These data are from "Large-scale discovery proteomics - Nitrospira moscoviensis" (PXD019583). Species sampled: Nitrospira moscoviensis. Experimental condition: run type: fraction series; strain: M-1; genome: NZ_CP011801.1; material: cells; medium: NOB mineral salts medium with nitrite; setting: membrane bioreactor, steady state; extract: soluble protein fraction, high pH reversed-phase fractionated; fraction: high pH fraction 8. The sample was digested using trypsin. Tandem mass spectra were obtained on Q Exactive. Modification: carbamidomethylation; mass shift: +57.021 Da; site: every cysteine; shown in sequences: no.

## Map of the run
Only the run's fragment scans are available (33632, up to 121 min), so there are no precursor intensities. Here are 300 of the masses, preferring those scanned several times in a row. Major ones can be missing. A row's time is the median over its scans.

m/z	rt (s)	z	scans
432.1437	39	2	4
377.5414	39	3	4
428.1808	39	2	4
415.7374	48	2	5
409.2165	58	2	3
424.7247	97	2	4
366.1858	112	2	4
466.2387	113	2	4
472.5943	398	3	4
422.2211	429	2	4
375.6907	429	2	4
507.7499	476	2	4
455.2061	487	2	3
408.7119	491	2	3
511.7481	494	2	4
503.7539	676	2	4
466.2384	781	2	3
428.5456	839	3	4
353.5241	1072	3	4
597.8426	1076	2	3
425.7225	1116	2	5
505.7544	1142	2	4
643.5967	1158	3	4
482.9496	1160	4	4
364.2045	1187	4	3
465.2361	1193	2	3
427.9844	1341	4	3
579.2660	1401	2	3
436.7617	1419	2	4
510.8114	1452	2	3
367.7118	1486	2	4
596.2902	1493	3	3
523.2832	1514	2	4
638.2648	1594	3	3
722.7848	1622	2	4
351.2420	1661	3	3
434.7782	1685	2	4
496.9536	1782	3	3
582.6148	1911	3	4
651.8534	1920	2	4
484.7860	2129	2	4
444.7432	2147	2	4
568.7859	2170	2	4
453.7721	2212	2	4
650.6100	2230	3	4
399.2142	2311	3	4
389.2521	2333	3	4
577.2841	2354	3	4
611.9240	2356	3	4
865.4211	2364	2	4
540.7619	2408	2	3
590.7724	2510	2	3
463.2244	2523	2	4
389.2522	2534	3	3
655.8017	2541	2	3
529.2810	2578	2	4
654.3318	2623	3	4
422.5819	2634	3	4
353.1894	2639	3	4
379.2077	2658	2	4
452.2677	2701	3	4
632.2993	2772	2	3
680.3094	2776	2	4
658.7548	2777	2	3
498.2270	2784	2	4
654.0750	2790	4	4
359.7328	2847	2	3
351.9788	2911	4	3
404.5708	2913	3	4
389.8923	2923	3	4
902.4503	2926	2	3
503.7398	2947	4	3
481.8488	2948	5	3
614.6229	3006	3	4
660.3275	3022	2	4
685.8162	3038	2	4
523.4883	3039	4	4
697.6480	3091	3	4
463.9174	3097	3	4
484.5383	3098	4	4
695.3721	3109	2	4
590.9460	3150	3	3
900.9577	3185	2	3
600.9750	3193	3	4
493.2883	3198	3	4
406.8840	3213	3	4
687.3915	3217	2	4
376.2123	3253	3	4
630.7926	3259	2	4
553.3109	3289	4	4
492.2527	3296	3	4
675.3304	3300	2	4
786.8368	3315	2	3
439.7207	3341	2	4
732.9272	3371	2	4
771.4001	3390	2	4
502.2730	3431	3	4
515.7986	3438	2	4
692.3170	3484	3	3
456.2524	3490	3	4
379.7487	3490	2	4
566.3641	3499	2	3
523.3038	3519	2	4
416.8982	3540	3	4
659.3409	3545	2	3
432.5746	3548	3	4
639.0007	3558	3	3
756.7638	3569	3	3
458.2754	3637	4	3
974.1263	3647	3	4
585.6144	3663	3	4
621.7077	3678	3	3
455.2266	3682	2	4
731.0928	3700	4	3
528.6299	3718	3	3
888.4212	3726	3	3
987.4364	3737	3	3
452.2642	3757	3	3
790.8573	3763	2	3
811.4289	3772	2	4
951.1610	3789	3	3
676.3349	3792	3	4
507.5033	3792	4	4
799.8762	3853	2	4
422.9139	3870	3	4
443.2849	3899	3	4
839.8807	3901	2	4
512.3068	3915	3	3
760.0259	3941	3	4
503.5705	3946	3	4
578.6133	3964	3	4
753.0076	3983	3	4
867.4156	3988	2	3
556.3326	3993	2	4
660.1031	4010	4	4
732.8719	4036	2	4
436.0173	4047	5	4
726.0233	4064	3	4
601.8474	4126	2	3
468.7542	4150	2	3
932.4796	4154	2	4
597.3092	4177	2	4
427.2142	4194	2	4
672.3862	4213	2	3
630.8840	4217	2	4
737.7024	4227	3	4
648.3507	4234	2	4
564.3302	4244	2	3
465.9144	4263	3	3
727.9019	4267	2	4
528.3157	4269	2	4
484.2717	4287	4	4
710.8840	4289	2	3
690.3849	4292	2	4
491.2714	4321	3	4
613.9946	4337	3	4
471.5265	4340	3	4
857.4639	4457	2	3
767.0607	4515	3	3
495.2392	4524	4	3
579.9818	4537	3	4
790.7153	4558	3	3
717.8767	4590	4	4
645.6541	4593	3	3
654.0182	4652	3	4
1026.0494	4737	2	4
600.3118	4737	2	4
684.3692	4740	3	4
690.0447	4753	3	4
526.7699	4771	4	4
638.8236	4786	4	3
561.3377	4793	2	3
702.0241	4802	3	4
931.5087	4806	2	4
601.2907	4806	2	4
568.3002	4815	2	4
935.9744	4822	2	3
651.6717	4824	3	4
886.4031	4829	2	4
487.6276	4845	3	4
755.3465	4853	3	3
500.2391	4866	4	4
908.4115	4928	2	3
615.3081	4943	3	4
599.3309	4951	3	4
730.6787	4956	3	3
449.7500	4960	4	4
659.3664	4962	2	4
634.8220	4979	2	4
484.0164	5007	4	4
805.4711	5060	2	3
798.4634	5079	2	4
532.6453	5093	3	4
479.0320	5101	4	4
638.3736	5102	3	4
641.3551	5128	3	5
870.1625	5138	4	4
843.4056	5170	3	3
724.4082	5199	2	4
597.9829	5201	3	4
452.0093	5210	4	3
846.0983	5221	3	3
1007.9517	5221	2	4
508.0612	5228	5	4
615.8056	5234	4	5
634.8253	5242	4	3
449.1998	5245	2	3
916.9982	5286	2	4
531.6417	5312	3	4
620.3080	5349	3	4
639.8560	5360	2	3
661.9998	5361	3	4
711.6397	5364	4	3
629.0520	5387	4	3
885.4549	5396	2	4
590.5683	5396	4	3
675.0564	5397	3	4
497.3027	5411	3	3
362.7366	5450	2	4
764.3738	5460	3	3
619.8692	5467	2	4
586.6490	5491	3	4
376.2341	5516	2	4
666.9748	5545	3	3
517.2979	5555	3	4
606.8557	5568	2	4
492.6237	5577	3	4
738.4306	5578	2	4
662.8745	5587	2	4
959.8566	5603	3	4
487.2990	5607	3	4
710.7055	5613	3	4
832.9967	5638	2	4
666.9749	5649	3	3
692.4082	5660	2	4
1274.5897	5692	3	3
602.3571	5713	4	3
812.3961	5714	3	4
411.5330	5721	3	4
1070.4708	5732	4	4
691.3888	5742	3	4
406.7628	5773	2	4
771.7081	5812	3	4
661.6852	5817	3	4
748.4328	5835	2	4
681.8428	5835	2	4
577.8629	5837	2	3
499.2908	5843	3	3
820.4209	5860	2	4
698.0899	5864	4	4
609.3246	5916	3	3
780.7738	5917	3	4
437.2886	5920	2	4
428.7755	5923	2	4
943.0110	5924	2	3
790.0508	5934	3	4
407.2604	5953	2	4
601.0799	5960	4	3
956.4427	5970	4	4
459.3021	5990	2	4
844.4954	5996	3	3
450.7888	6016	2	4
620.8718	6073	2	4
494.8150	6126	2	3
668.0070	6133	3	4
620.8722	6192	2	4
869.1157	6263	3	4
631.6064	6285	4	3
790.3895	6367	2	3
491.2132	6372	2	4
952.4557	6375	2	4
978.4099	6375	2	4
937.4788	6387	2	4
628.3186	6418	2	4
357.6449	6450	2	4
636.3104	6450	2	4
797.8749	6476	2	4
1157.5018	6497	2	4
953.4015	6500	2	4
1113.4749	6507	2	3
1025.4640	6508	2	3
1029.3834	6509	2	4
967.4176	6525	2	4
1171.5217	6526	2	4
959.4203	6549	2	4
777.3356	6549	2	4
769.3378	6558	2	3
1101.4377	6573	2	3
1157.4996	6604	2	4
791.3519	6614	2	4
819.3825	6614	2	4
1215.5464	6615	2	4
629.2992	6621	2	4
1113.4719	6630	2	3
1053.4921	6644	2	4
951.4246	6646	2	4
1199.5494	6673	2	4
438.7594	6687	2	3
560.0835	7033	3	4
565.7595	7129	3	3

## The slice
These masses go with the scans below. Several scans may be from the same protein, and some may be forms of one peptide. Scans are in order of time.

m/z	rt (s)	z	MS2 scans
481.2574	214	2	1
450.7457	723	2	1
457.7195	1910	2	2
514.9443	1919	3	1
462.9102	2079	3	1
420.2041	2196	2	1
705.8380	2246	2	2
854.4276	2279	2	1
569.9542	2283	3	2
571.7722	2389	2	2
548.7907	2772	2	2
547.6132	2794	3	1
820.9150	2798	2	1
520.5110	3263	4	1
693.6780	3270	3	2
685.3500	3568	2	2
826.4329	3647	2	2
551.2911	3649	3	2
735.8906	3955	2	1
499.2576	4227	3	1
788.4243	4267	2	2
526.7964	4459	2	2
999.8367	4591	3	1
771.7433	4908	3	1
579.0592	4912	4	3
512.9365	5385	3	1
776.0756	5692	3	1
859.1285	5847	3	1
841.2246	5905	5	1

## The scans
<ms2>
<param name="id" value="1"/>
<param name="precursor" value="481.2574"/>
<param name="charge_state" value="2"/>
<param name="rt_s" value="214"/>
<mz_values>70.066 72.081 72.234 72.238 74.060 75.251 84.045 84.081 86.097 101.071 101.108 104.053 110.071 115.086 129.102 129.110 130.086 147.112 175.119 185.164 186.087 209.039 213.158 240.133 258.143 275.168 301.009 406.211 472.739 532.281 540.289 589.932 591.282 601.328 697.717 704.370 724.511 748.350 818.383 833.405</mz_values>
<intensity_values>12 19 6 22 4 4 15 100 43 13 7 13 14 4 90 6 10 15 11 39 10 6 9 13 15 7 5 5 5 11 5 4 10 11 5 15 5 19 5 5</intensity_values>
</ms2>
Leading candidate: KEIGQMQK (prob. 0.99)
Source protein: Small ribosomal subunit protein uS2 (rpsB, A0A0K2GB56)
Fragment assignments: y(1) at 147.112 | y(2) at 275.168 | y(3) at 406.211 | y(5) at 591.282 | y(6) at 704.370 | y(7) at 833.405 | b(2) at 258.143 | y(1)-18 at 129.102 | y(1)-17 at 130.086 | b(2)-18 at 240.133 | a(1) at 101.108 | parent-17(2+) at 472.739 | imm(E-18) at 84.045 | imm(K-17) at 84.081 | imm(L/I) at 86.097 | imm(Q) at 101.071 | imm(M) at 104.053

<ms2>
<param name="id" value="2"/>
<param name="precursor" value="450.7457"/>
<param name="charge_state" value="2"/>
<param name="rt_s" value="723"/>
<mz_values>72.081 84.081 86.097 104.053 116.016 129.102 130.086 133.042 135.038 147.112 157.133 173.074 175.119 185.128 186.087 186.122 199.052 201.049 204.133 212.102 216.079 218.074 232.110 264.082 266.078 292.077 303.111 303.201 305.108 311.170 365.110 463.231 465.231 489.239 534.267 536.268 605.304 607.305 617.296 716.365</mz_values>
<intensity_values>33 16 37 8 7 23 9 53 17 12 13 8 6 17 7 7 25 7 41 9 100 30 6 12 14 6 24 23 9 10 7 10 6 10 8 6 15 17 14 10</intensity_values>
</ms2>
Leading candidate: IAVQEANR (prob. 0.99)
Source protein: Small ribosomal subunit protein uS2 (rpsB, A0A0K2GB56)
Fragment assignments: y(1) at 175.119 | y(4) at 489.239 | y(5) at 617.296 | y(6) at 716.365 | b(2) at 185.128 | a(2) at 157.133 | imm(V) at 72.081 | imm(L/I) at 86.097

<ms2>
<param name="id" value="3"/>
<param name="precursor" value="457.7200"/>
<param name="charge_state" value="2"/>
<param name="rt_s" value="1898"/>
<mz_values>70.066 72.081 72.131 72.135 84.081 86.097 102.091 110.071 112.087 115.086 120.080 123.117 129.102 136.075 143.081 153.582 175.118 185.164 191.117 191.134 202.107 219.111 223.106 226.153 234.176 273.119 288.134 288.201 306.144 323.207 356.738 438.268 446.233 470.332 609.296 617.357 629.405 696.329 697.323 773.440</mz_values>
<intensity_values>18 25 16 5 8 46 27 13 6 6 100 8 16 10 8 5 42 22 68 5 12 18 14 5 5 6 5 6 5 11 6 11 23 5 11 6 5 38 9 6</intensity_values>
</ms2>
Leading candidate: AFSYGVDR (prob. 0.99)
Source protein: Serine hydroxymethyltransferase (glyA, A0A0K2G6K8)
Fragment assignments: y(1) at 175.118 | y(4) at 446.233 | y(5) at 609.296 | y(6) at 696.329 | b(2) at 219.111 | b(3) at 306.144 | y(2)-17 at 273.119 | b(3)-18 at 288.134 | a(2) at 191.117 | imm(V) at 72.081 | imm(R-17) at 112.087 | imm(F) at 120.080 | imm(Y) at 136.075

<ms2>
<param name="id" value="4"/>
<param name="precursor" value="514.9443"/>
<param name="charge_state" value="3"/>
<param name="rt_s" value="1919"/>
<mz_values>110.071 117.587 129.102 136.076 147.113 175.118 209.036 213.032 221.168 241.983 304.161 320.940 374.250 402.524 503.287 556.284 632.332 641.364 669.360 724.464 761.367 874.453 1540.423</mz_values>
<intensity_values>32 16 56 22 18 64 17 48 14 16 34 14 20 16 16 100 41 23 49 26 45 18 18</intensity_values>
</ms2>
Leading candidate: RQAAEILEEEAKR (prob. 0.99)
Source protein: Small ribosomal subunit protein uS2 (rpsB, A0A0K2GB56)
Fragment assignments: y(1) at 175.118 | y(3) at 374.250 | y(4) at 503.287 | y(5) at 632.332 | y(6) at 761.367 | y(7) at 874.453 | b(5) at 556.284 | b(6) at 669.360 | a(6) at 641.364

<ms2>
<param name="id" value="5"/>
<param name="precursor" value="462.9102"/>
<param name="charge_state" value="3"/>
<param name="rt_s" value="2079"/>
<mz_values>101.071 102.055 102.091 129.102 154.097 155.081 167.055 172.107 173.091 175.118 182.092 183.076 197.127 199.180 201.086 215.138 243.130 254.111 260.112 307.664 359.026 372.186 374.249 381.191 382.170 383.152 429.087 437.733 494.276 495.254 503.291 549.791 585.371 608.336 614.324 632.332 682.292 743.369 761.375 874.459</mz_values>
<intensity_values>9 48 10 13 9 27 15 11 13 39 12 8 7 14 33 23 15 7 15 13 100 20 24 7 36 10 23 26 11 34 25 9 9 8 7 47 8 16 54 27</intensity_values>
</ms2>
Relative to scan 4, the neutral mass is about 156.10 Da lighter. Shared peaks include that scan's y(1), y(3), y(4), y(5), y(6) and y(7).
Leading candidate: QAAEILEEEAKR (prob. 0.99)
Source protein: Small ribosomal subunit protein uS2 (rpsB, A0A0K2GB56)
Fragment assignments: y(1) at 175.118 | y(3) at 374.249 | y(4) at 503.291 | y(5) at 632.332 | y(6) at 761.375 | y(6)(2+) at 381.191 | y(7) at 874.459 | y(7)(2+) at 437.733 | y(8)(2+) at 494.276 | y(5)-18 at 614.324 | y(5)-18(2+) at 307.664 | y(6)-18 at 743.369 | y(6)-18(2+) at 372.186 | y(9)-18(2+) at 549.791 | b(2)-18 at 182.092 | b(2)-17 at 183.076 | b(3)-17 at 254.111 | b(4)-18 at 382.170 | b(4)-17 at 383.152 | b(5)-18 at 495.254 | b(6)-18 at 608.336 | a(1) at 101.071 | a(2) at 172.107 | internal AE-28 at 173.091 | internal AE at 201.086 | internal EI-28 at 215.138 | internal EI at 243.130 | imm(E) at 102.055

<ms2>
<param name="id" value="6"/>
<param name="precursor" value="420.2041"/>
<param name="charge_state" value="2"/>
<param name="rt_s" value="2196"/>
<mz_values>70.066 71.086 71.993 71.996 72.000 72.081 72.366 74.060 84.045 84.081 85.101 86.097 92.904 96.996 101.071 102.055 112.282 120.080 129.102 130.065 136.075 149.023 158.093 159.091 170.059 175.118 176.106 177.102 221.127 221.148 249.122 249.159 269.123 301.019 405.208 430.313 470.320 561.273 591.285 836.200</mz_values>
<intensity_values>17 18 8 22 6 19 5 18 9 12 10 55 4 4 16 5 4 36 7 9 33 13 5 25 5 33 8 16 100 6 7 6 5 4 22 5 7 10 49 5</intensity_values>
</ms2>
Leading candidate: not identified

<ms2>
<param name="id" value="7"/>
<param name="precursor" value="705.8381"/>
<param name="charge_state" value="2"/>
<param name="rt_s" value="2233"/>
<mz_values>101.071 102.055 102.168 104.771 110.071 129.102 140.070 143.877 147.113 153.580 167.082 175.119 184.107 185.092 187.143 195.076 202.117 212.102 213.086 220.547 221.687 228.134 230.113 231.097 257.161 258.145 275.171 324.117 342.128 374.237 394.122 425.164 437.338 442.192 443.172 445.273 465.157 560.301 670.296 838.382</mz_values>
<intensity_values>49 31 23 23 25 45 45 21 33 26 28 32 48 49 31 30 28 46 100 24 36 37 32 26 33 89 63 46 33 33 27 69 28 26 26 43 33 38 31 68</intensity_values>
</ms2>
Leading candidate: QTETIDYDAVQK (prob. 0.99)
Source protein: Serine hydroxymethyltransferase (glyA, A0A0K2G6K8)
Fragment assignments: y(1) at 147.113 | y(2) at 275.171 | y(3) at 374.237 | y(4) at 445.273 | y(5) at 560.301 | y(7) at 838.382 | b(2) at 230.113 | y(1)-18 at 129.102 | y(2)-18 at 257.161 | y(2)-17 at 258.145 | b(2)-18 at 212.102 | b(2)-17 at 213.086 | b(3)-17 at 342.128 | b(4)-18 at 442.192 | b(4)-17 at 443.172 | b(6)-18 at 670.296 | a(1) at 101.071 | a(2) at 202.117 | internal VQ at 228.134 | internal TE at 231.097 | internal DYD at 394.122 | internal DYDA at 465.157 | imm(E) at 102.055

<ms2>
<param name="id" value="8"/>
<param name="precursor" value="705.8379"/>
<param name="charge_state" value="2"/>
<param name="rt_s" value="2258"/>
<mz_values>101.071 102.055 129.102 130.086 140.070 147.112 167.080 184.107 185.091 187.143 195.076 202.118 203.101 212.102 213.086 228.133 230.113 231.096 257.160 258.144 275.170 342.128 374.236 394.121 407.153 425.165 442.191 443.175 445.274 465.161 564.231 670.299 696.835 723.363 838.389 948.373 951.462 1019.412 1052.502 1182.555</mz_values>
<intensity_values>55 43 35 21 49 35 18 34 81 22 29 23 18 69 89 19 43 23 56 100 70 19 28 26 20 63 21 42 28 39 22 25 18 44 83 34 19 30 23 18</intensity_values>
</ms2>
The same precursor as scan 7 and at about the same time. Recurring here: scan 7's b(2), y(1), y(2), y(3), y(4) and y(7).
Leading candidate: QTETIDYDAVQK (prob. 0.99)
Source protein: Serine hydroxymethyltransferase (glyA, A0A0K2G6K8)
Fragment assignments: y(1) at 147.112 | y(2) at 275.170 | y(3) at 374.236 | y(4) at 445.274 | y(6) at 723.363 | y(7) at 838.389 | b(2) at 230.113 | y(1)-18 at 129.102 | y(1)-17 at 130.086 | y(2)-18 at 257.160 | y(2)-17 at 258.144 | b(2)-18 at 212.102 | b(2)-17 at 213.086 | b(3)-17 at 342.128 | b(4)-18 at 442.191 | b(4)-17 at 443.175 | b(6)-18 at 670.299 | a(1) at 101.071 | a(2) at 202.118 | parent-18(2+) at 696.835 | internal TE-28 at 203.101 | internal VQ at 228.133 | internal TE at 231.096 | internal DYD at 394.121 | internal DYDA at 465.161 | imm(E) at 102.055

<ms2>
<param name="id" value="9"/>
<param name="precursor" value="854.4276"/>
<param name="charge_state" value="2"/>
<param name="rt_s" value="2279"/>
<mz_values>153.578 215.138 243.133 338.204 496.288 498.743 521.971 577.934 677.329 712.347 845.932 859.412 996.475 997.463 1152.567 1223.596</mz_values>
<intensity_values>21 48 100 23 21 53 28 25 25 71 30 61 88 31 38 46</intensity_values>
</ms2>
Leading candidate: ELLEAGVHFGHQTNR (prob. 0.90)
Source protein: Small ribosomal subunit protein uS2 (rpsB, A0A0K2GB56)
Fragment assignments: y(6) at 712.347 | y(7) at 859.412 | y(8) at 996.475 | y(8)(2+) at 498.743 | y(10) at 1152.567 | y(11) at 1223.596 | b(2) at 243.133 | b(3)-18 at 338.204 | a(2) at 215.138 | parent-17(2+) at 845.932

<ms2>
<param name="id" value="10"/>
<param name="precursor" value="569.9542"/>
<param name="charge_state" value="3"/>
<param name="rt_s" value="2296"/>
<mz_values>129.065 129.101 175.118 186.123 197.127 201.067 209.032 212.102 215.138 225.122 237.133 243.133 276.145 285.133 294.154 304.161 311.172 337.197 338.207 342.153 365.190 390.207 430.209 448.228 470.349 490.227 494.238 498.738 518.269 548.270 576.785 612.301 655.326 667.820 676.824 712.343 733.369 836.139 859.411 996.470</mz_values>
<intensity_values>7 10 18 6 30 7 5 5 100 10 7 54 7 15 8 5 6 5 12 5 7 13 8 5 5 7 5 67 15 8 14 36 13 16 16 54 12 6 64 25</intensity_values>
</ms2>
Same neutral mass as scan 9, at another charge and at about the same time. Recurring here: scan 9's b(2), y(6), y(7), y(8) and y(8)(2+).
Leading candidate: ELLEAGVHFGHQTNR (prob. 0.99)
Source protein: Small ribosomal subunit protein uS2 (rpsB, A0A0K2GB56)
Fragment assignments: y(1) at 175.118 | y(3) at 390.207 | y(4) at 518.269 | y(5) at 655.326 | y(6) at 712.343 | y(7) at 859.411 | y(7)(2+) at 430.209 | y(8) at 996.470 | y(8)(2+) at 498.738 | y(9)(2+) at 548.270 | y(10)(2+) at 576.785 | y(11)(2+) at 612.301 | y(12)(2+) at 676.824 | y(13)(2+) at 733.369 | b(2) at 243.133 | y(8)-17(2+) at 490.227 | y(12)-18(2+) at 667.820 | b(2)-18 at 225.122 | b(3)-18 at 338.207 | a(2) at 215.138 | internal AG at 129.065 | internal VH at 237.133 | internal HF at 285.133 | internal GVH at 294.154 | internal HFG at 342.153 | internal AGVH at 365.190

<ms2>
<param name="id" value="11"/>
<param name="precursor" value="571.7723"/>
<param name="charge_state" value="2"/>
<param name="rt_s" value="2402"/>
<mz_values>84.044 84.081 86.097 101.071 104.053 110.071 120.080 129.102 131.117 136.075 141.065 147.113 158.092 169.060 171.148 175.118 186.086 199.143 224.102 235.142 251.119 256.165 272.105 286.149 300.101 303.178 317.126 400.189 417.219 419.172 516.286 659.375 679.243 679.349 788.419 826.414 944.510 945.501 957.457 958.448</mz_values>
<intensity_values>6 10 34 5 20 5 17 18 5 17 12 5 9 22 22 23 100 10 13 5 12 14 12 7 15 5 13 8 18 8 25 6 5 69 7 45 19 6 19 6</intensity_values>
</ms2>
Leading candidate: ANMFYVNQR (prob. 0.99)
Source protein: Small ribosomal subunit protein uS2 (rpsB, A0A0K2GB56)
Fragment assignments: y(1) at 175.118 | y(2) at 303.178 | y(3) at 417.219 | y(4) at 516.286 | y(5) at 679.349 | y(6) at 826.414 | y(7) at 957.457 | b(2) at 186.086 | b(3) at 317.126 | y(2)-17 at 286.149 | y(3)-17 at 400.189 | b(2)-17 at 169.060 | b(3)-17 at 300.101 | a(2) at 158.092 | imm(Q-17) at 84.044 | imm(Q) at 101.071 | imm(M) at 104.053 | imm(F) at 120.080 | imm(Y) at 136.075

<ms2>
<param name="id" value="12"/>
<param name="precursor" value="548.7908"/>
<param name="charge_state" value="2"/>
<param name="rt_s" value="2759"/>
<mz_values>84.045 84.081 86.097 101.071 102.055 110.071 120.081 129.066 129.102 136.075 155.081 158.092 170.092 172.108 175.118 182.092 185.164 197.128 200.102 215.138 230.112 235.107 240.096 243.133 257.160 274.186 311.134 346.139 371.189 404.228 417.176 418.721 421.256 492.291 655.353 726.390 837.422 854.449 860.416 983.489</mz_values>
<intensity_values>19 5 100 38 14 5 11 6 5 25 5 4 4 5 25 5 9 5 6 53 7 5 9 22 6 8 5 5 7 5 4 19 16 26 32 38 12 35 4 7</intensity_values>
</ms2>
Leading candidate: LEQAYAFVR (prob. 0.99)
Source protein: Small ribosomal subunit protein uS2 (rpsB, A0A0K2GB56)
Fragment assignments: y(1) at 175.118 | y(2) at 274.186 | y(3) at 421.256 | y(4) at 492.291 | y(5) at 655.353 | y(6) at 726.390 | y(7) at 854.449 | y(8) at 983.489 | b(2) at 243.133 | b(3) at 371.189 | y(1)-17 at 158.092 | y(2)-17 at 257.160 | y(3)-17 at 404.228 | y(7)-17 at 837.422 | a(2) at 215.138 | internal QA-28 at 172.108 | internal QA at 200.102 | internal AY at 235.107 | imm(E-18) at 84.045 | imm(L/I) at 86.097 | imm(Q) at 101.071 | imm(E) at 102.055 | imm(F) at 120.081 | imm(Y) at 136.075

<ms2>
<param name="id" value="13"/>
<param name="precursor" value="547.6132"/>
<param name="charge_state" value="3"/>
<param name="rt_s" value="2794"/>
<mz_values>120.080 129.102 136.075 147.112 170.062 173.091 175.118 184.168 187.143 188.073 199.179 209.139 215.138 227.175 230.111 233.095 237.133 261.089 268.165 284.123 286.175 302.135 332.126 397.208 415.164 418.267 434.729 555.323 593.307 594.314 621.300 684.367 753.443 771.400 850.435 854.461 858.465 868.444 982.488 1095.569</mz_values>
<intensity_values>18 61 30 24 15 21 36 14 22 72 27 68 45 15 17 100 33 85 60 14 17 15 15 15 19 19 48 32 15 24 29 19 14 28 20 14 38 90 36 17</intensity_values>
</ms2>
Leading candidate: MEATLLNPSEHGLTK (prob. 0.99)
Source protein: Small ribosomal subunit protein uS2 (rpsB, A0A0K2GB56)
Fragment assignments: y(1) at 147.112 | y(4) at 418.267 | y(5) at 555.323 | y(6) at 684.367 | y(7) at 771.400 | y(8) at 868.444 | y(8)(2+) at 434.729 | y(9) at 982.488 | y(10) at 1095.569 | b(2) at 261.089 | b(3) at 332.126 | y(1)-18 at 129.102 | y(8)-18 at 850.435 | b(4)-18 at 415.164 | a(2) at 233.095 | internal AT at 173.091 | internal TL-28 at 187.143 | internal LL-28 at 199.179 | internal TL at 215.138 | internal LL at 227.175 | internal ATL-18 at 268.165 | internal EAT-18 at 284.123 | internal ATL at 286.175 | internal EAT at 302.135 | internal PSEHGL at 621.300

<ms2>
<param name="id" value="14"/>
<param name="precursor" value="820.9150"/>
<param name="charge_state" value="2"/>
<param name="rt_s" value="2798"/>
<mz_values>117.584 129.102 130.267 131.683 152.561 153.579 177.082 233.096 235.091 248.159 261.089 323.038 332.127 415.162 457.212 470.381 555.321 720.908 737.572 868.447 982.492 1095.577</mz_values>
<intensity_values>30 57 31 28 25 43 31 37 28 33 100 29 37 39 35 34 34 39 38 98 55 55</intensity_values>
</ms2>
The same neutral mass as scan 13, in a different charge state and at about the same time. Recurring here: scan 13's b(2), b(3), y(5), y(8), y(9) and y(10).
Leading candidate: MEATLLNPSEHGLTK (prob. 0.99)
Source protein: Small ribosomal subunit protein uS2 (rpsB, A0A0K2GB56)
Fragment assignments: y(2) at 248.159 | y(5) at 555.321 | y(8) at 868.447 | y(9) at 982.492 | y(10) at 1095.577 | b(2) at 261.089 | b(3) at 332.127 | y(1)-18 at 129.102 | b(4)-18 at 415.162 | a(2) at 233.096

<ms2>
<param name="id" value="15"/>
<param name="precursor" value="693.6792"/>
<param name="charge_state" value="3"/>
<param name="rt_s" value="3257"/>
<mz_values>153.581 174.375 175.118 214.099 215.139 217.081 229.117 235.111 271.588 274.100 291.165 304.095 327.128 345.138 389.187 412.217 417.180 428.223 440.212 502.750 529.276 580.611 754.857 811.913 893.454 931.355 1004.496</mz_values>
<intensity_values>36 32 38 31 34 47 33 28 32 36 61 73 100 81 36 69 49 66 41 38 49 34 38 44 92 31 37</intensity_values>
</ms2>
Leading candidate: AGDTILGMDLAQGGHLTHGSK (prob. 0.90)
Source protein: Serine hydroxymethyltransferase (glyA, A0A0K2G6K8)
Fragment assignments: y(3) at 291.165 | y(4) at 428.223 | y(5) at 529.276 | y(9) at 893.454 | y(15)(2+) at 754.857 | y(20)(2+) at 1004.496 | b(4) at 345.138 | y(10)-17(2+) at 502.750 | b(4)-18 at 327.128 | b(5)-18 at 440.212 | internal TI at 215.139 | internal DT at 217.081 | internal DL at 229.117 | internal GDT at 274.100 | internal GMD at 304.095 | internal LGMD at 417.180

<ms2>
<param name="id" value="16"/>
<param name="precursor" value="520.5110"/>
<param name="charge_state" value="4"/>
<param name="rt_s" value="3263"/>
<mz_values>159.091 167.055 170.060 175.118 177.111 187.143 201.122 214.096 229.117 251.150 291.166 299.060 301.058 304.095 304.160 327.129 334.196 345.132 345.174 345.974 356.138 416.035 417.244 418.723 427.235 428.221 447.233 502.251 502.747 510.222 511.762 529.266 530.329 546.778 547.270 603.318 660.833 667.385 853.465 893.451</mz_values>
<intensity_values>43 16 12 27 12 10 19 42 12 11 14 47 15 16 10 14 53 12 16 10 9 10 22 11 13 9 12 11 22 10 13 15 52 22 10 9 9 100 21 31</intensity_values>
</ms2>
The same neutral mass as scan 15, in a different charge state and at about the same time. Shared peaks include scan 15's b(4), y(3), y(4), y(5) and y(9).
Leading candidate: AGDTILGMDLAQGGHLTHGSK (prob. 0.90)
Source protein: Serine hydroxymethyltransferase (glyA, A0A0K2G6K8)
Fragment assignments: y(3) at 291.166 | y(4) at 428.221 | y(5) at 529.266 | y(8)(2+) at 418.723 | y(9) at 893.451 | y(9)(2+) at 447.233 | y(11)(2+) at 546.778 | y(12)(2+) at 603.318 | y(13)(2+) at 660.833 | b(4) at 345.132 | y(10)-18(2+) at 502.251 | y(10)-17(2+) at 502.747 | b(4)-18 at 327.129 | internal GMD at 304.095

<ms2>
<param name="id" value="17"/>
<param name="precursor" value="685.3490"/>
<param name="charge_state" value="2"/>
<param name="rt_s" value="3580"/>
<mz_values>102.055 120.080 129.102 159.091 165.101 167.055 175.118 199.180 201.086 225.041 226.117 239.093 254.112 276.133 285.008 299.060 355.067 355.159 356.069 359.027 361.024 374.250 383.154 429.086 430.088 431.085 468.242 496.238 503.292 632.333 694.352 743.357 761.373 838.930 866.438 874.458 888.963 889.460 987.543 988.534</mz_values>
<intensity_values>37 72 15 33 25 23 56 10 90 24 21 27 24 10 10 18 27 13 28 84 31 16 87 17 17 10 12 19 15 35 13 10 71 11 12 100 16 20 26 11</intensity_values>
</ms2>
Against scan 5, this peptide measures about 17.03 Da lighter. Shared peaks include that scan's y(1), y(3), y(4), y(5), y(6) and y(7).
Leading candidate: (-17.03)-QAAEILEEEAKR (prob. 0.99)
Source protein: Small ribosomal subunit protein uS2 (rpsB, A0A0K2GB56)
Fragment assignments: y(1) at 175.118 | y(3) at 374.250 | y(4) at 503.292 | y(5) at 632.333 | y(6) at 761.373 | y(7) at 874.458 | y(8) at 987.543 | b(3) at 254.112 | b(4) at 383.154 | b(5) at 496.238 | a(3) at 226.117 | a(4) at 355.159 | a(5) at 468.242 | internal AE at 201.086 | imm(E) at 102.055

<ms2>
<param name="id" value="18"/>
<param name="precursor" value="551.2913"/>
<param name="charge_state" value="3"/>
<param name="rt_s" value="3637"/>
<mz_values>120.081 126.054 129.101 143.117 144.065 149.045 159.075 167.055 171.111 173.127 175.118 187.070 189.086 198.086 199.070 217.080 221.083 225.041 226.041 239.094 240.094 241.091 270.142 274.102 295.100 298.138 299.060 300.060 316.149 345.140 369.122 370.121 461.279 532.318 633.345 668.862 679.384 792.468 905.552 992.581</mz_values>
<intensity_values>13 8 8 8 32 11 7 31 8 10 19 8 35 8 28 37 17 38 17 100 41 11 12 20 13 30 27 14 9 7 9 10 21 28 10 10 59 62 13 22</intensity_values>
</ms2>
Leading candidate: DTVASGESILFAGTKR (prob. 0.99)
Source protein: Small ribosomal subunit protein uS2 (rpsB, A0A0K2GB56)
Fragment assignments: y(1) at 175.118 | y(4) at 461.279 | y(5) at 532.318 | y(6) at 679.384 | y(7) at 792.468 | y(8) at 905.552 | y(9) at 992.581 | y(12)(2+) at 633.345 | y(13)(2+) at 668.862 | b(2) at 217.080 | b(3) at 316.149 | b(2)-18 at 199.070 | b(3)-18 at 298.138 | a(2) at 189.086 | internal VA-28 at 143.117 | internal AS at 159.075 | internal VA at 171.111 | internal GE at 187.070 | internal SGE at 274.102 | internal ASGE at 345.140 | imm(F) at 120.081

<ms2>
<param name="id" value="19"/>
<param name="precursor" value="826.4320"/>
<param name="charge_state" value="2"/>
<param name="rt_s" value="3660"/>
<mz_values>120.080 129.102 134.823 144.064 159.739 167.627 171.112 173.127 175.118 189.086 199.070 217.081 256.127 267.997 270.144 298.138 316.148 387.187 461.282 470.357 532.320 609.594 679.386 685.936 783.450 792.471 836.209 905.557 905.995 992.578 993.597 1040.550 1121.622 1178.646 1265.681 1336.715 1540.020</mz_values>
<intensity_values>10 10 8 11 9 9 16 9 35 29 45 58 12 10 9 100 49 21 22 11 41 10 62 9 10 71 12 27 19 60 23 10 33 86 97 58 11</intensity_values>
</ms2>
The same neutral mass as scan 18, at another charge and at about the same time. The peaks in common include that scan's b(3), y(1), y(4), y(5), y(6), y(7), y(8) and y(9).
Leading candidate: DTVASGESILFAGTKR (prob. 0.99)
Source protein: Small ribosomal subunit protein uS2 (rpsB, A0A0K2GB56)
Fragment assignments: y(1) at 175.118 | y(4) at 461.282 | y(5) at 532.320 | y(6) at 679.386 | y(7) at 792.471 | y(8) at 905.557 | y(9) at 992.578 | y(10) at 1121.622 | y(11) at 1178.646 | y(12) at 1265.681 | y(13) at 1336.715 | b(2) at 217.081 | b(3) at 316.148 | b(4) at 387.187 | b(2)-18 at 199.070 | b(3)-18 at 298.138 | a(2) at 189.086 | internal VA at 171.112 | imm(F) at 120.080

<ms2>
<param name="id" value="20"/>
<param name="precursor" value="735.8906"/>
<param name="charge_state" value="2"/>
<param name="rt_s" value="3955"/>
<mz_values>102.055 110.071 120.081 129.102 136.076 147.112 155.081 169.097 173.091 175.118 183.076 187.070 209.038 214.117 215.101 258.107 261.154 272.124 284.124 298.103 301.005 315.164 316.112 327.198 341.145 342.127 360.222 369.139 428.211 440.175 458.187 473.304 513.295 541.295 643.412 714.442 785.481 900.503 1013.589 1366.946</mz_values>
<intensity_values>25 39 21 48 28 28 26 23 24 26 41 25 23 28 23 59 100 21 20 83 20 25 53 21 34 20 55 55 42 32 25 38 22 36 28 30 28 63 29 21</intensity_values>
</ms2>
Leading candidate: EADAALDAAGIIVNK (prob. 0.99)
Source protein: Serine hydroxymethyltransferase (glyA, A0A0K2G6K8)
Fragment assignments: y(1) at 147.112 | y(2) at 261.154 | y(3) at 360.222 | y(4) at 473.304 | y(6) at 643.412 | y(7) at 714.442 | y(8) at 785.481 | y(9) at 900.503 | y(10) at 1013.589 | b(3) at 316.112 | b(5) at 458.187 | y(1)-18 at 129.102 | b(2)-18 at 183.076 | b(3)-18 at 298.103 | b(4)-18 at 369.139 | b(5)-18 at 440.175 | a(1) at 102.055 | a(2) at 173.091 | internal AD at 187.070 | internal VN at 214.117 | internal ADA at 258.107 | internal IVN at 327.198

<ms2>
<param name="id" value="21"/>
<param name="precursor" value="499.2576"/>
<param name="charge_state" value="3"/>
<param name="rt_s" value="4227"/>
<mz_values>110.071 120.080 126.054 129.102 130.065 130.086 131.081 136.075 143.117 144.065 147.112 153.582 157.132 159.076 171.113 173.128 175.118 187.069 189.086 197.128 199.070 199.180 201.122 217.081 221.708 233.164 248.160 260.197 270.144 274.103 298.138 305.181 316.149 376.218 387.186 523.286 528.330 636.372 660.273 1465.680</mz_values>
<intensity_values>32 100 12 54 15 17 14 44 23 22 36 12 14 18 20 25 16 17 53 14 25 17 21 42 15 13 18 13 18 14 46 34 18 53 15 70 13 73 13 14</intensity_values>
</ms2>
Relative to scan 19, the neutral mass is about 156.10 Da lighter. Shared peaks include scan 19's b(2), b(3) and b(4). Shifted by that mass: that scan's y(4) to 305.181 (y(3) here), y(5) to 376.218 (y(4) here), y(6) to 523.286 (y(5) here), y(7) to 636.372 (y(6) here).
Leading candidate: DTVASGESILFAGTK (prob. 0.99)
Source protein: Small ribosomal subunit protein uS2 (rpsB, A0A0K2GB56)
Fragment assignments: y(1) at 147.112 | y(2) at 248.160 | y(3) at 305.181 | y(4) at 376.218 | y(5) at 523.286 | y(6) at 636.372 | b(2) at 217.081 | b(3) at 316.149 | b(4) at 387.186 | y(1)-18 at 129.102 | y(1)-17 at 130.086 | b(2)-18 at 199.070 | b(3)-18 at 298.138 | a(2) at 189.086 | internal AS-28 at 131.081 | internal VA-28 at 143.117 | internal AS at 159.076 | internal VA at 171.113 | internal TV-28 at 173.128 | internal GE at 187.069 | internal TV at 201.122 | internal SGE at 274.103 | imm(F) at 120.080

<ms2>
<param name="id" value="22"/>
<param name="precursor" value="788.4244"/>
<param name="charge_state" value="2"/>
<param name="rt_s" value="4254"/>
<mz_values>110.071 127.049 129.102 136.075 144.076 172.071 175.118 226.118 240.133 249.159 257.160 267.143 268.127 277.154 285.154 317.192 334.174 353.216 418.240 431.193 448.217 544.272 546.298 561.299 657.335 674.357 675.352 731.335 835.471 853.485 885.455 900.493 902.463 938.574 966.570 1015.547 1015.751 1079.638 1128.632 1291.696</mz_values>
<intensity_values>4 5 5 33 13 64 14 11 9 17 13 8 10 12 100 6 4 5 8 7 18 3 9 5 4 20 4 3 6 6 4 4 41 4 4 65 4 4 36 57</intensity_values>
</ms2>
Leading candidate: NGIYIIDLQQTAAR (prob. 0.99)
Source protein: Small ribosomal subunit protein uS2 (rpsB, A0A0K2GB56)
Fragment assignments: y(1) at 175.118 | y(3) at 317.192 | y(4) at 418.240 | y(5) at 546.298 | y(6) at 674.357 | y(8) at 902.463 | y(9) at 1015.547 | y(10) at 1128.632 | y(11) at 1291.696 | b(2) at 172.071 | b(3) at 285.154 | b(4) at 448.217 | b(5) at 561.299 | y(6)-17 at 657.335 | b(3)-18 at 267.143 | b(3)-17 at 268.127 | b(4)-17 at 431.193 | b(5)-17 at 544.272 | a(2) at 144.076 | a(3) at 257.160 | internal IY-28 at 249.159 | internal IY at 277.154 | internal GIY at 334.174 | imm(Y) at 136.075

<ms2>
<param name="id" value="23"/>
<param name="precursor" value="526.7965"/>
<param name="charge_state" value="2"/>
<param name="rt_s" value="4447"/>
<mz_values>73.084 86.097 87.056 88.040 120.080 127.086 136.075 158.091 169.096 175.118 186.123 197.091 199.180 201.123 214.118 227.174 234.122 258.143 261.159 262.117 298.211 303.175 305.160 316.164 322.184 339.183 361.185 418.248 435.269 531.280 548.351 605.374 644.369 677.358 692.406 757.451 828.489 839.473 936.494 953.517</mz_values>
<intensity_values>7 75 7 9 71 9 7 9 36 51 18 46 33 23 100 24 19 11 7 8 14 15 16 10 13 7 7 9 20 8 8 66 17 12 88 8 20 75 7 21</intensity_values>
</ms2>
Leading candidate: VNFSGILFR (prob. 0.99)
Source protein: Serine hydroxymethyltransferase (glyA, A0A0K2G6K8)
Fragment assignments: y(1) at 175.118 | y(2) at 322.184 | y(3) at 435.269 | y(4) at 548.351 | y(5) at 605.374 | y(6) at 692.406 | y(7) at 839.473 | y(8) at 953.517 | b(2) at 214.118 | b(3) at 361.185 | y(1)-17 at 158.091 | y(2)-17 at 305.160 | y(8)-17 at 936.494 | b(2)-17 at 197.091 | a(2) at 186.123 | internal IL-28 at 199.180 | internal IL at 227.174 | internal NF-28 at 234.122 | internal SGI at 258.143 | internal LF at 261.159 | internal NF at 262.117 | imm(L/I) at 86.097 | imm(N) at 87.056 | imm(F) at 120.080

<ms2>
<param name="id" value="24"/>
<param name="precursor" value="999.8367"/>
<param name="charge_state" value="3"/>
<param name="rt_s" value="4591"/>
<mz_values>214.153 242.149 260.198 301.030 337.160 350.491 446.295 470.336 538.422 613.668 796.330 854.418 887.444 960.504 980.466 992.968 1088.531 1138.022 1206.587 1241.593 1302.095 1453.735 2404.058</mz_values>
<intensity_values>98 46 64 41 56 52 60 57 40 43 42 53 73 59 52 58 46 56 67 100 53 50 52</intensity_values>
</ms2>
Leading candidate: QIFGAEHVNVQPHSGSQANMAAYLSVLK with an M+1 precursor (prob. 0.60) / something unlisted (prob. 0.40)
Source protein: Serine hydroxymethyltransferase (glyA, A0A0K2G6K8), if the peptide is right
Fragment assignments: y(2) at 260.198 | y(4) at 446.295 | y(17)(2+) at 887.444 | b(2) at 242.149 | b(22)(2+) at 1138.022 | b(11)-17 at 1206.587 | b(19)-17(2+) at 992.968 | a(2) at 214.153

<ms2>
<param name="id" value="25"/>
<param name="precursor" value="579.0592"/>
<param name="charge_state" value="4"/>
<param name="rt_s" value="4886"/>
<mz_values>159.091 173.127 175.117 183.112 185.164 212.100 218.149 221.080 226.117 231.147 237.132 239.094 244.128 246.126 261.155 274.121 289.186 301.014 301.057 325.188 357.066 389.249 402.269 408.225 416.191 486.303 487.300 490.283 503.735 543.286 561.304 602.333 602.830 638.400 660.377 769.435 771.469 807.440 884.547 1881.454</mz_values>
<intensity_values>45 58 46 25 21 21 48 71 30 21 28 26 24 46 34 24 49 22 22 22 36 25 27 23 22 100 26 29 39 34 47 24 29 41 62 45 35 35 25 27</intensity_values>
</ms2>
Leading candidate: AVDKFVFPGMQGGPLMHVIAAK (prob. 0.90)
Source protein: Serine hydroxymethyltransferase (glyA, A0A0K2G6K8)
Fragment assignments: y(2) at 218.149 | y(3) at 289.186 | y(4) at 402.269 | y(6) at 638.400 | y(7) at 769.435 | y(9)(2+) at 490.283 | b(5) at 561.304 | b(6) at 660.377 | b(7) at 807.440 | y(12)-17(2+) at 602.830 | b(5)-18 at 543.286 | internal GGP at 212.100 | internal GGPL at 325.188

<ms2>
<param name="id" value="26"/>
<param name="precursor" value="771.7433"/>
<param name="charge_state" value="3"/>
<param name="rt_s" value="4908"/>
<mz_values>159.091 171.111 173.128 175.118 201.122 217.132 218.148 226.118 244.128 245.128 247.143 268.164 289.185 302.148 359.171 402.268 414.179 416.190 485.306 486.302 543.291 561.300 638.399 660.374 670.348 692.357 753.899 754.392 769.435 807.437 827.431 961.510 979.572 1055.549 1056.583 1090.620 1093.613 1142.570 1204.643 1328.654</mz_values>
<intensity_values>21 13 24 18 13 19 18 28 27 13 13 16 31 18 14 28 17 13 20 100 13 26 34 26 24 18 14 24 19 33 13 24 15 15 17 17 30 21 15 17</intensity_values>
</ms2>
The same neutral mass as scan 25, in a different charge state and at about the same time. Shared peaks include scan 25's b(5), b(6), b(7), y(2), y(3), y(4), y(6) and y(7).
Leading candidate: AVDKFVFPGMQGGPLMHVIAAK (prob. 0.99)
Source protein: Serine hydroxymethyltransferase (glyA, A0A0K2G6K8)
Fragment assignments: y(2) at 218.148 | y(3) at 289.185 | y(4) at 402.268 | y(6) at 638.399 | y(7) at 769.435 | y(9) at 979.572 | y(11) at 1093.613 | y(15)(2+) at 753.899 | y(16)(2+) at 827.431 | b(2) at 171.111 | b(5) at 561.300 | b(6) at 660.374 | b(7) at 807.437 | b(9) at 961.510 | y(2)-17 at 201.122 | y(12)-17 at 1204.643 | b(5)-18 at 543.291 | internal FP-28 at 217.132 | internal DK at 244.128 | internal FP at 245.128 | internal FV at 247.143 | internal GPL at 268.164 | internal FPG at 302.148 | internal PGMQ at 414.179

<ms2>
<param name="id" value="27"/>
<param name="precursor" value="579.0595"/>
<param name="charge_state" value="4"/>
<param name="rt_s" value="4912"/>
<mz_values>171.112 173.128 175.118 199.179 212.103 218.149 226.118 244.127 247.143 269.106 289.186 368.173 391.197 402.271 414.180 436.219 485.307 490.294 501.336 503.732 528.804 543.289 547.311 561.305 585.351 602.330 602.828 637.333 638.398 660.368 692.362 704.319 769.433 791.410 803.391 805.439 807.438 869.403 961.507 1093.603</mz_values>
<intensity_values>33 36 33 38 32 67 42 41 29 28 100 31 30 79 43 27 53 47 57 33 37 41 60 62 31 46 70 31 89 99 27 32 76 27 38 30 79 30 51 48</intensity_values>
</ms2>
Same neutral mass as scan 26, in a different charge state and at about the same time. Shared peaks include that scan's b(7), b(9), y(2), y(3), y(4), y(6), y(7) and y(11).
Leading candidate: AVDKFVFPGMQGGPLMHVIAAK (prob. 0.99)
Source protein: Serine hydroxymethyltransferase (glyA, A0A0K2G6K8)
Fragment assignments: y(2) at 218.149 | y(3) at 289.186 | y(4) at 402.271 | y(5) at 501.336 | y(6) at 638.398 | y(7) at 769.433 | y(9)(2+) at 490.294 | y(11) at 1093.603 | y(11)(2+) at 547.311 | b(2) at 171.112 | b(5) at 561.305 | b(6) at 660.368 | b(7) at 807.438 | b(9) at 961.507 | y(12)-17(2+) at 602.828 | b(5)-18 at 543.289 | internal GGP at 212.103 | internal DK at 244.127 | internal FV at 247.143 | internal MH at 269.106 | internal MHV at 368.173 | internal DKF at 391.197 | internal PGMQ at 414.180

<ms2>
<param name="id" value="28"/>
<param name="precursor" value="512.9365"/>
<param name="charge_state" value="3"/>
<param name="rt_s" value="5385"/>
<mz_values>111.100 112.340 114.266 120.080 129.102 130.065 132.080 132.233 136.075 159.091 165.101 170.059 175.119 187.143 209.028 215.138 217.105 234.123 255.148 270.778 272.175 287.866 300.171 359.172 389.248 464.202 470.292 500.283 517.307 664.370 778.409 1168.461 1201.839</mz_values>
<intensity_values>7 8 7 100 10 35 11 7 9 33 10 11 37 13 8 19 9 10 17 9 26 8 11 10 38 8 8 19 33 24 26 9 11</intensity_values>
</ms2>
Leading candidate: WLGGMLTNFQTIR (prob. 0.99)
Source protein: Small ribosomal subunit protein uS2 (rpsB, A0A0K2GB56)
Fragment assignments: y(1) at 175.119 | y(3) at 389.248 | y(4) at 517.307 | y(5) at 664.370 | y(6) at 778.409 | b(2) at 300.171 | y(4)-17 at 500.283 | a(2) at 272.175 | internal LT-28 at 187.143 | internal LT at 215.138 | internal LGGM at 359.172 | imm(F) at 120.080 | imm(W) at 159.091

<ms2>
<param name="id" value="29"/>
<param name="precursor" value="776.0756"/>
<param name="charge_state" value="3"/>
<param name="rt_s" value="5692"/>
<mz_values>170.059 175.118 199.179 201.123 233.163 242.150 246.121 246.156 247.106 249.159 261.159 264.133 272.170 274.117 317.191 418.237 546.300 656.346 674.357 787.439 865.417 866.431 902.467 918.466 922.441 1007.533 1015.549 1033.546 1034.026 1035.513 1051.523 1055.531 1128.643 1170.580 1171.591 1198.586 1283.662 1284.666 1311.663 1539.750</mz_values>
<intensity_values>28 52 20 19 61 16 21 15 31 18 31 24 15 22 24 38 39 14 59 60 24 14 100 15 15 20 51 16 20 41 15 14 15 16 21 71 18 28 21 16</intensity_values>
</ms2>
Compared with scan 22, the neutral mass is about 750.37 Da heavier. Recurring here: scan 22's y(1), y(3), y(4), y(5), y(6), y(8), y(9) and y(10). Moved by the same mass: scan 22's b(2) to 922.441 (b(8) here), b(3) to 1035.513 (b(9) here), b(4) to 1198.586 (b(10) here), b(5) to 1311.663 (b(11) here).
Leading candidate: FLFGERN(+0.98)GIYIIDLQQTAAR (prob. 0.95)
Source protein: Small ribosomal subunit protein uS2 (rpsB, A0A0K2GB56)
Fragment assignments: y(1) at 175.118 | y(2) at 246.156 | y(3) at 317.191 | y(4) at 418.237 | y(5) at 546.300 | y(6) at 674.357 | y(7) at 787.439 | y(8) at 902.467 | y(9) at 1015.549 | y(10) at 1128.643 | y(18)(2+) at 1033.546 | b(2) at 261.159 | b(7) at 865.417 | b(8) at 922.441 | b(9) at 1035.513 | b(10) at 1198.586 | b(11) at 1311.663 | b(11)(2+) at 656.346 | a(2) at 233.163 | a(9) at 1007.533 | internal LQ at 242.150

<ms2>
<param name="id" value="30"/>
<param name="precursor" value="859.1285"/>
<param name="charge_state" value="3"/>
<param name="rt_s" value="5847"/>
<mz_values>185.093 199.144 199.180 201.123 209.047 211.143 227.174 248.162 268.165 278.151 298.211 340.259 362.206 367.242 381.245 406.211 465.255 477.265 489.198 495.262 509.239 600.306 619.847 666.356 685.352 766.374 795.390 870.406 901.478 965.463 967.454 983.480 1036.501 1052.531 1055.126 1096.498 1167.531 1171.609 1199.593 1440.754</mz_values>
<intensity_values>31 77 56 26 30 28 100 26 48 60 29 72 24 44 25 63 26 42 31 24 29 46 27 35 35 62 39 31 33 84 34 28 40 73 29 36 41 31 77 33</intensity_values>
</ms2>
Leading candidate: LLLIASENFASPAVLAAQGSLM(+15.99)TNK (prob. 0.90)
Source protein: Serine hydroxymethyltransferase (glyA, A0A0K2G6K8)
Fragment assignments: y(3) at 362.206 | y(4) at 509.239 | y(7) at 766.374 | y(9) at 965.463 | y(10) at 1036.501 | b(2) at 227.174 | b(3) at 340.259 | a(2) at 199.180 | internal PAV at 268.165 | internal LIA at 298.211

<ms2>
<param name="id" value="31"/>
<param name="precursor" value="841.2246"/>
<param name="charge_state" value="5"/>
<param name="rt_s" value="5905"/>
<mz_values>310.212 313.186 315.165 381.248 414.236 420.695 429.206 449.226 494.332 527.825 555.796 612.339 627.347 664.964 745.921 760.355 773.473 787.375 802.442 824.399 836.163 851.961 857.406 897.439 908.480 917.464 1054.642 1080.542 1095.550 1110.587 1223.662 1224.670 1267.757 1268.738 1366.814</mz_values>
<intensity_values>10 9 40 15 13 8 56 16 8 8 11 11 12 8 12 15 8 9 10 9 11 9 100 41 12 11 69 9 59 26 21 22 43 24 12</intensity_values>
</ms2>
Leading candidate: IAVQEANRLDIPVIAIVDSNCDPDHITYPIPGNDDAIR with an M+2 precursor (prob. 0.60) / something unlisted (prob. 0.40)
Source protein: Small ribosomal subunit protein uS2 (rpsB, A0A0K2GB56), if the peptide is right
Fragment assignments: y(7) at 760.355 | y(8) at 857.406 | y(8)(2+) at 429.206 | y(16)(2+) at 897.439 | b(10) at 1110.587 | b(10)(2+) at 555.796 | b(11) at 1223.662 | y(8)-17(2+) at 420.695 | internal IPV at 310.212 | internal PVIA at 381.248 | internal PVIAI at 494.332 | b(11) M+1 at 1224.670

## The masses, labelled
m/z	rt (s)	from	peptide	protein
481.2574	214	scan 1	KEIGQMQK	rpsB
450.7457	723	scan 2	IAVQEANR	rpsB
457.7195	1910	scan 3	AFSYGVDR	glyA
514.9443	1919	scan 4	RQAAEILEEEAKR	rpsB
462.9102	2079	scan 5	QAAEILEEEAKR	rpsB
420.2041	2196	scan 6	unassigned	-
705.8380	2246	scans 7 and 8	QTETIDYDAVQK	glyA
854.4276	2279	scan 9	ELLEAGVHFGHQTNR	rpsB
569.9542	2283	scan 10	ELLEAGVHFGHQTNR	rpsB
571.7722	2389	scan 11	ANMFYVNQR	rpsB
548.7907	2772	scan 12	LEQAYAFVR	rpsB
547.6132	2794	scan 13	MEATLLNPSEHGLTK	rpsB
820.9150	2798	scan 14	MEATLLNPSEHGLTK	rpsB
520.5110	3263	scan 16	AGDTILGMDLAQGGHLTHGSK	glyA
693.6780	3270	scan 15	AGDTILGMDLAQGGHLTHGSK	glyA
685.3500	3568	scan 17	(-17.03)-QAAEILEEEAKR	rpsB
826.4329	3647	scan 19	DTVASGESILFAGTKR	rpsB
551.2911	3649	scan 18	DTVASGESILFAGTKR	rpsB
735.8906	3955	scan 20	EADAALDAAGIIVNK	glyA
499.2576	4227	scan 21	DTVASGESILFAGTK	rpsB
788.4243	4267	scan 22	NGIYIIDLQQTAAR	rpsB
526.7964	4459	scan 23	VNFSGILFR	glyA
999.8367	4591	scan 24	QIFGAEHVNVQPHSGSQANMAAYLSVLK with an M+1 precursor (uncertain)	glyA, if the peptide is right
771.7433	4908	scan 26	AVDKFVFPGMQGGPLMHVIAAK	glyA
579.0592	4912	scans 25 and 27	AVDKFVFPGMQGGPLMHVIAAK	glyA
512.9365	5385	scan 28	WLGGMLTNFQTIR	rpsB
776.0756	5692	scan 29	FLFGERN(+0.98)GIYIIDLQQTAAR	rpsB
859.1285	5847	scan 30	LLLIASENFASPAVLAAQGSLM(+15.99)TNK	glyA
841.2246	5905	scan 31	IAVQEANRLDIPVIAIVDSNCDPDHITYPIPGNDDAIR with an M+2 precursor (uncertain)	rpsB, if the peptide is right

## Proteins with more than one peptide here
- Scans 1, 2, 4, 5, 9, 10, 11, 12, 13, 14, 17, 18, 19, 21, 22, 28 and 29: 13 peptides of Small ribosomal subunit protein uS2 (rpsB, A0A0K2GB56). These scans cover residues 8-22, 30-108, 117-139 and 171-178 of its 257 residues. Scan 31 may belong here too.
- Scans 3, 7, 8, 15, 16, 20, 23, 25, 26, 27 and 30: 7 peptides of Serine hydroxymethyltransferase (glyA, A0A0K2G6K8). These scans cover residues 33-57, 115-164, 252-273 and 333-347 of its 420 residues. Scan 24 may belong here too.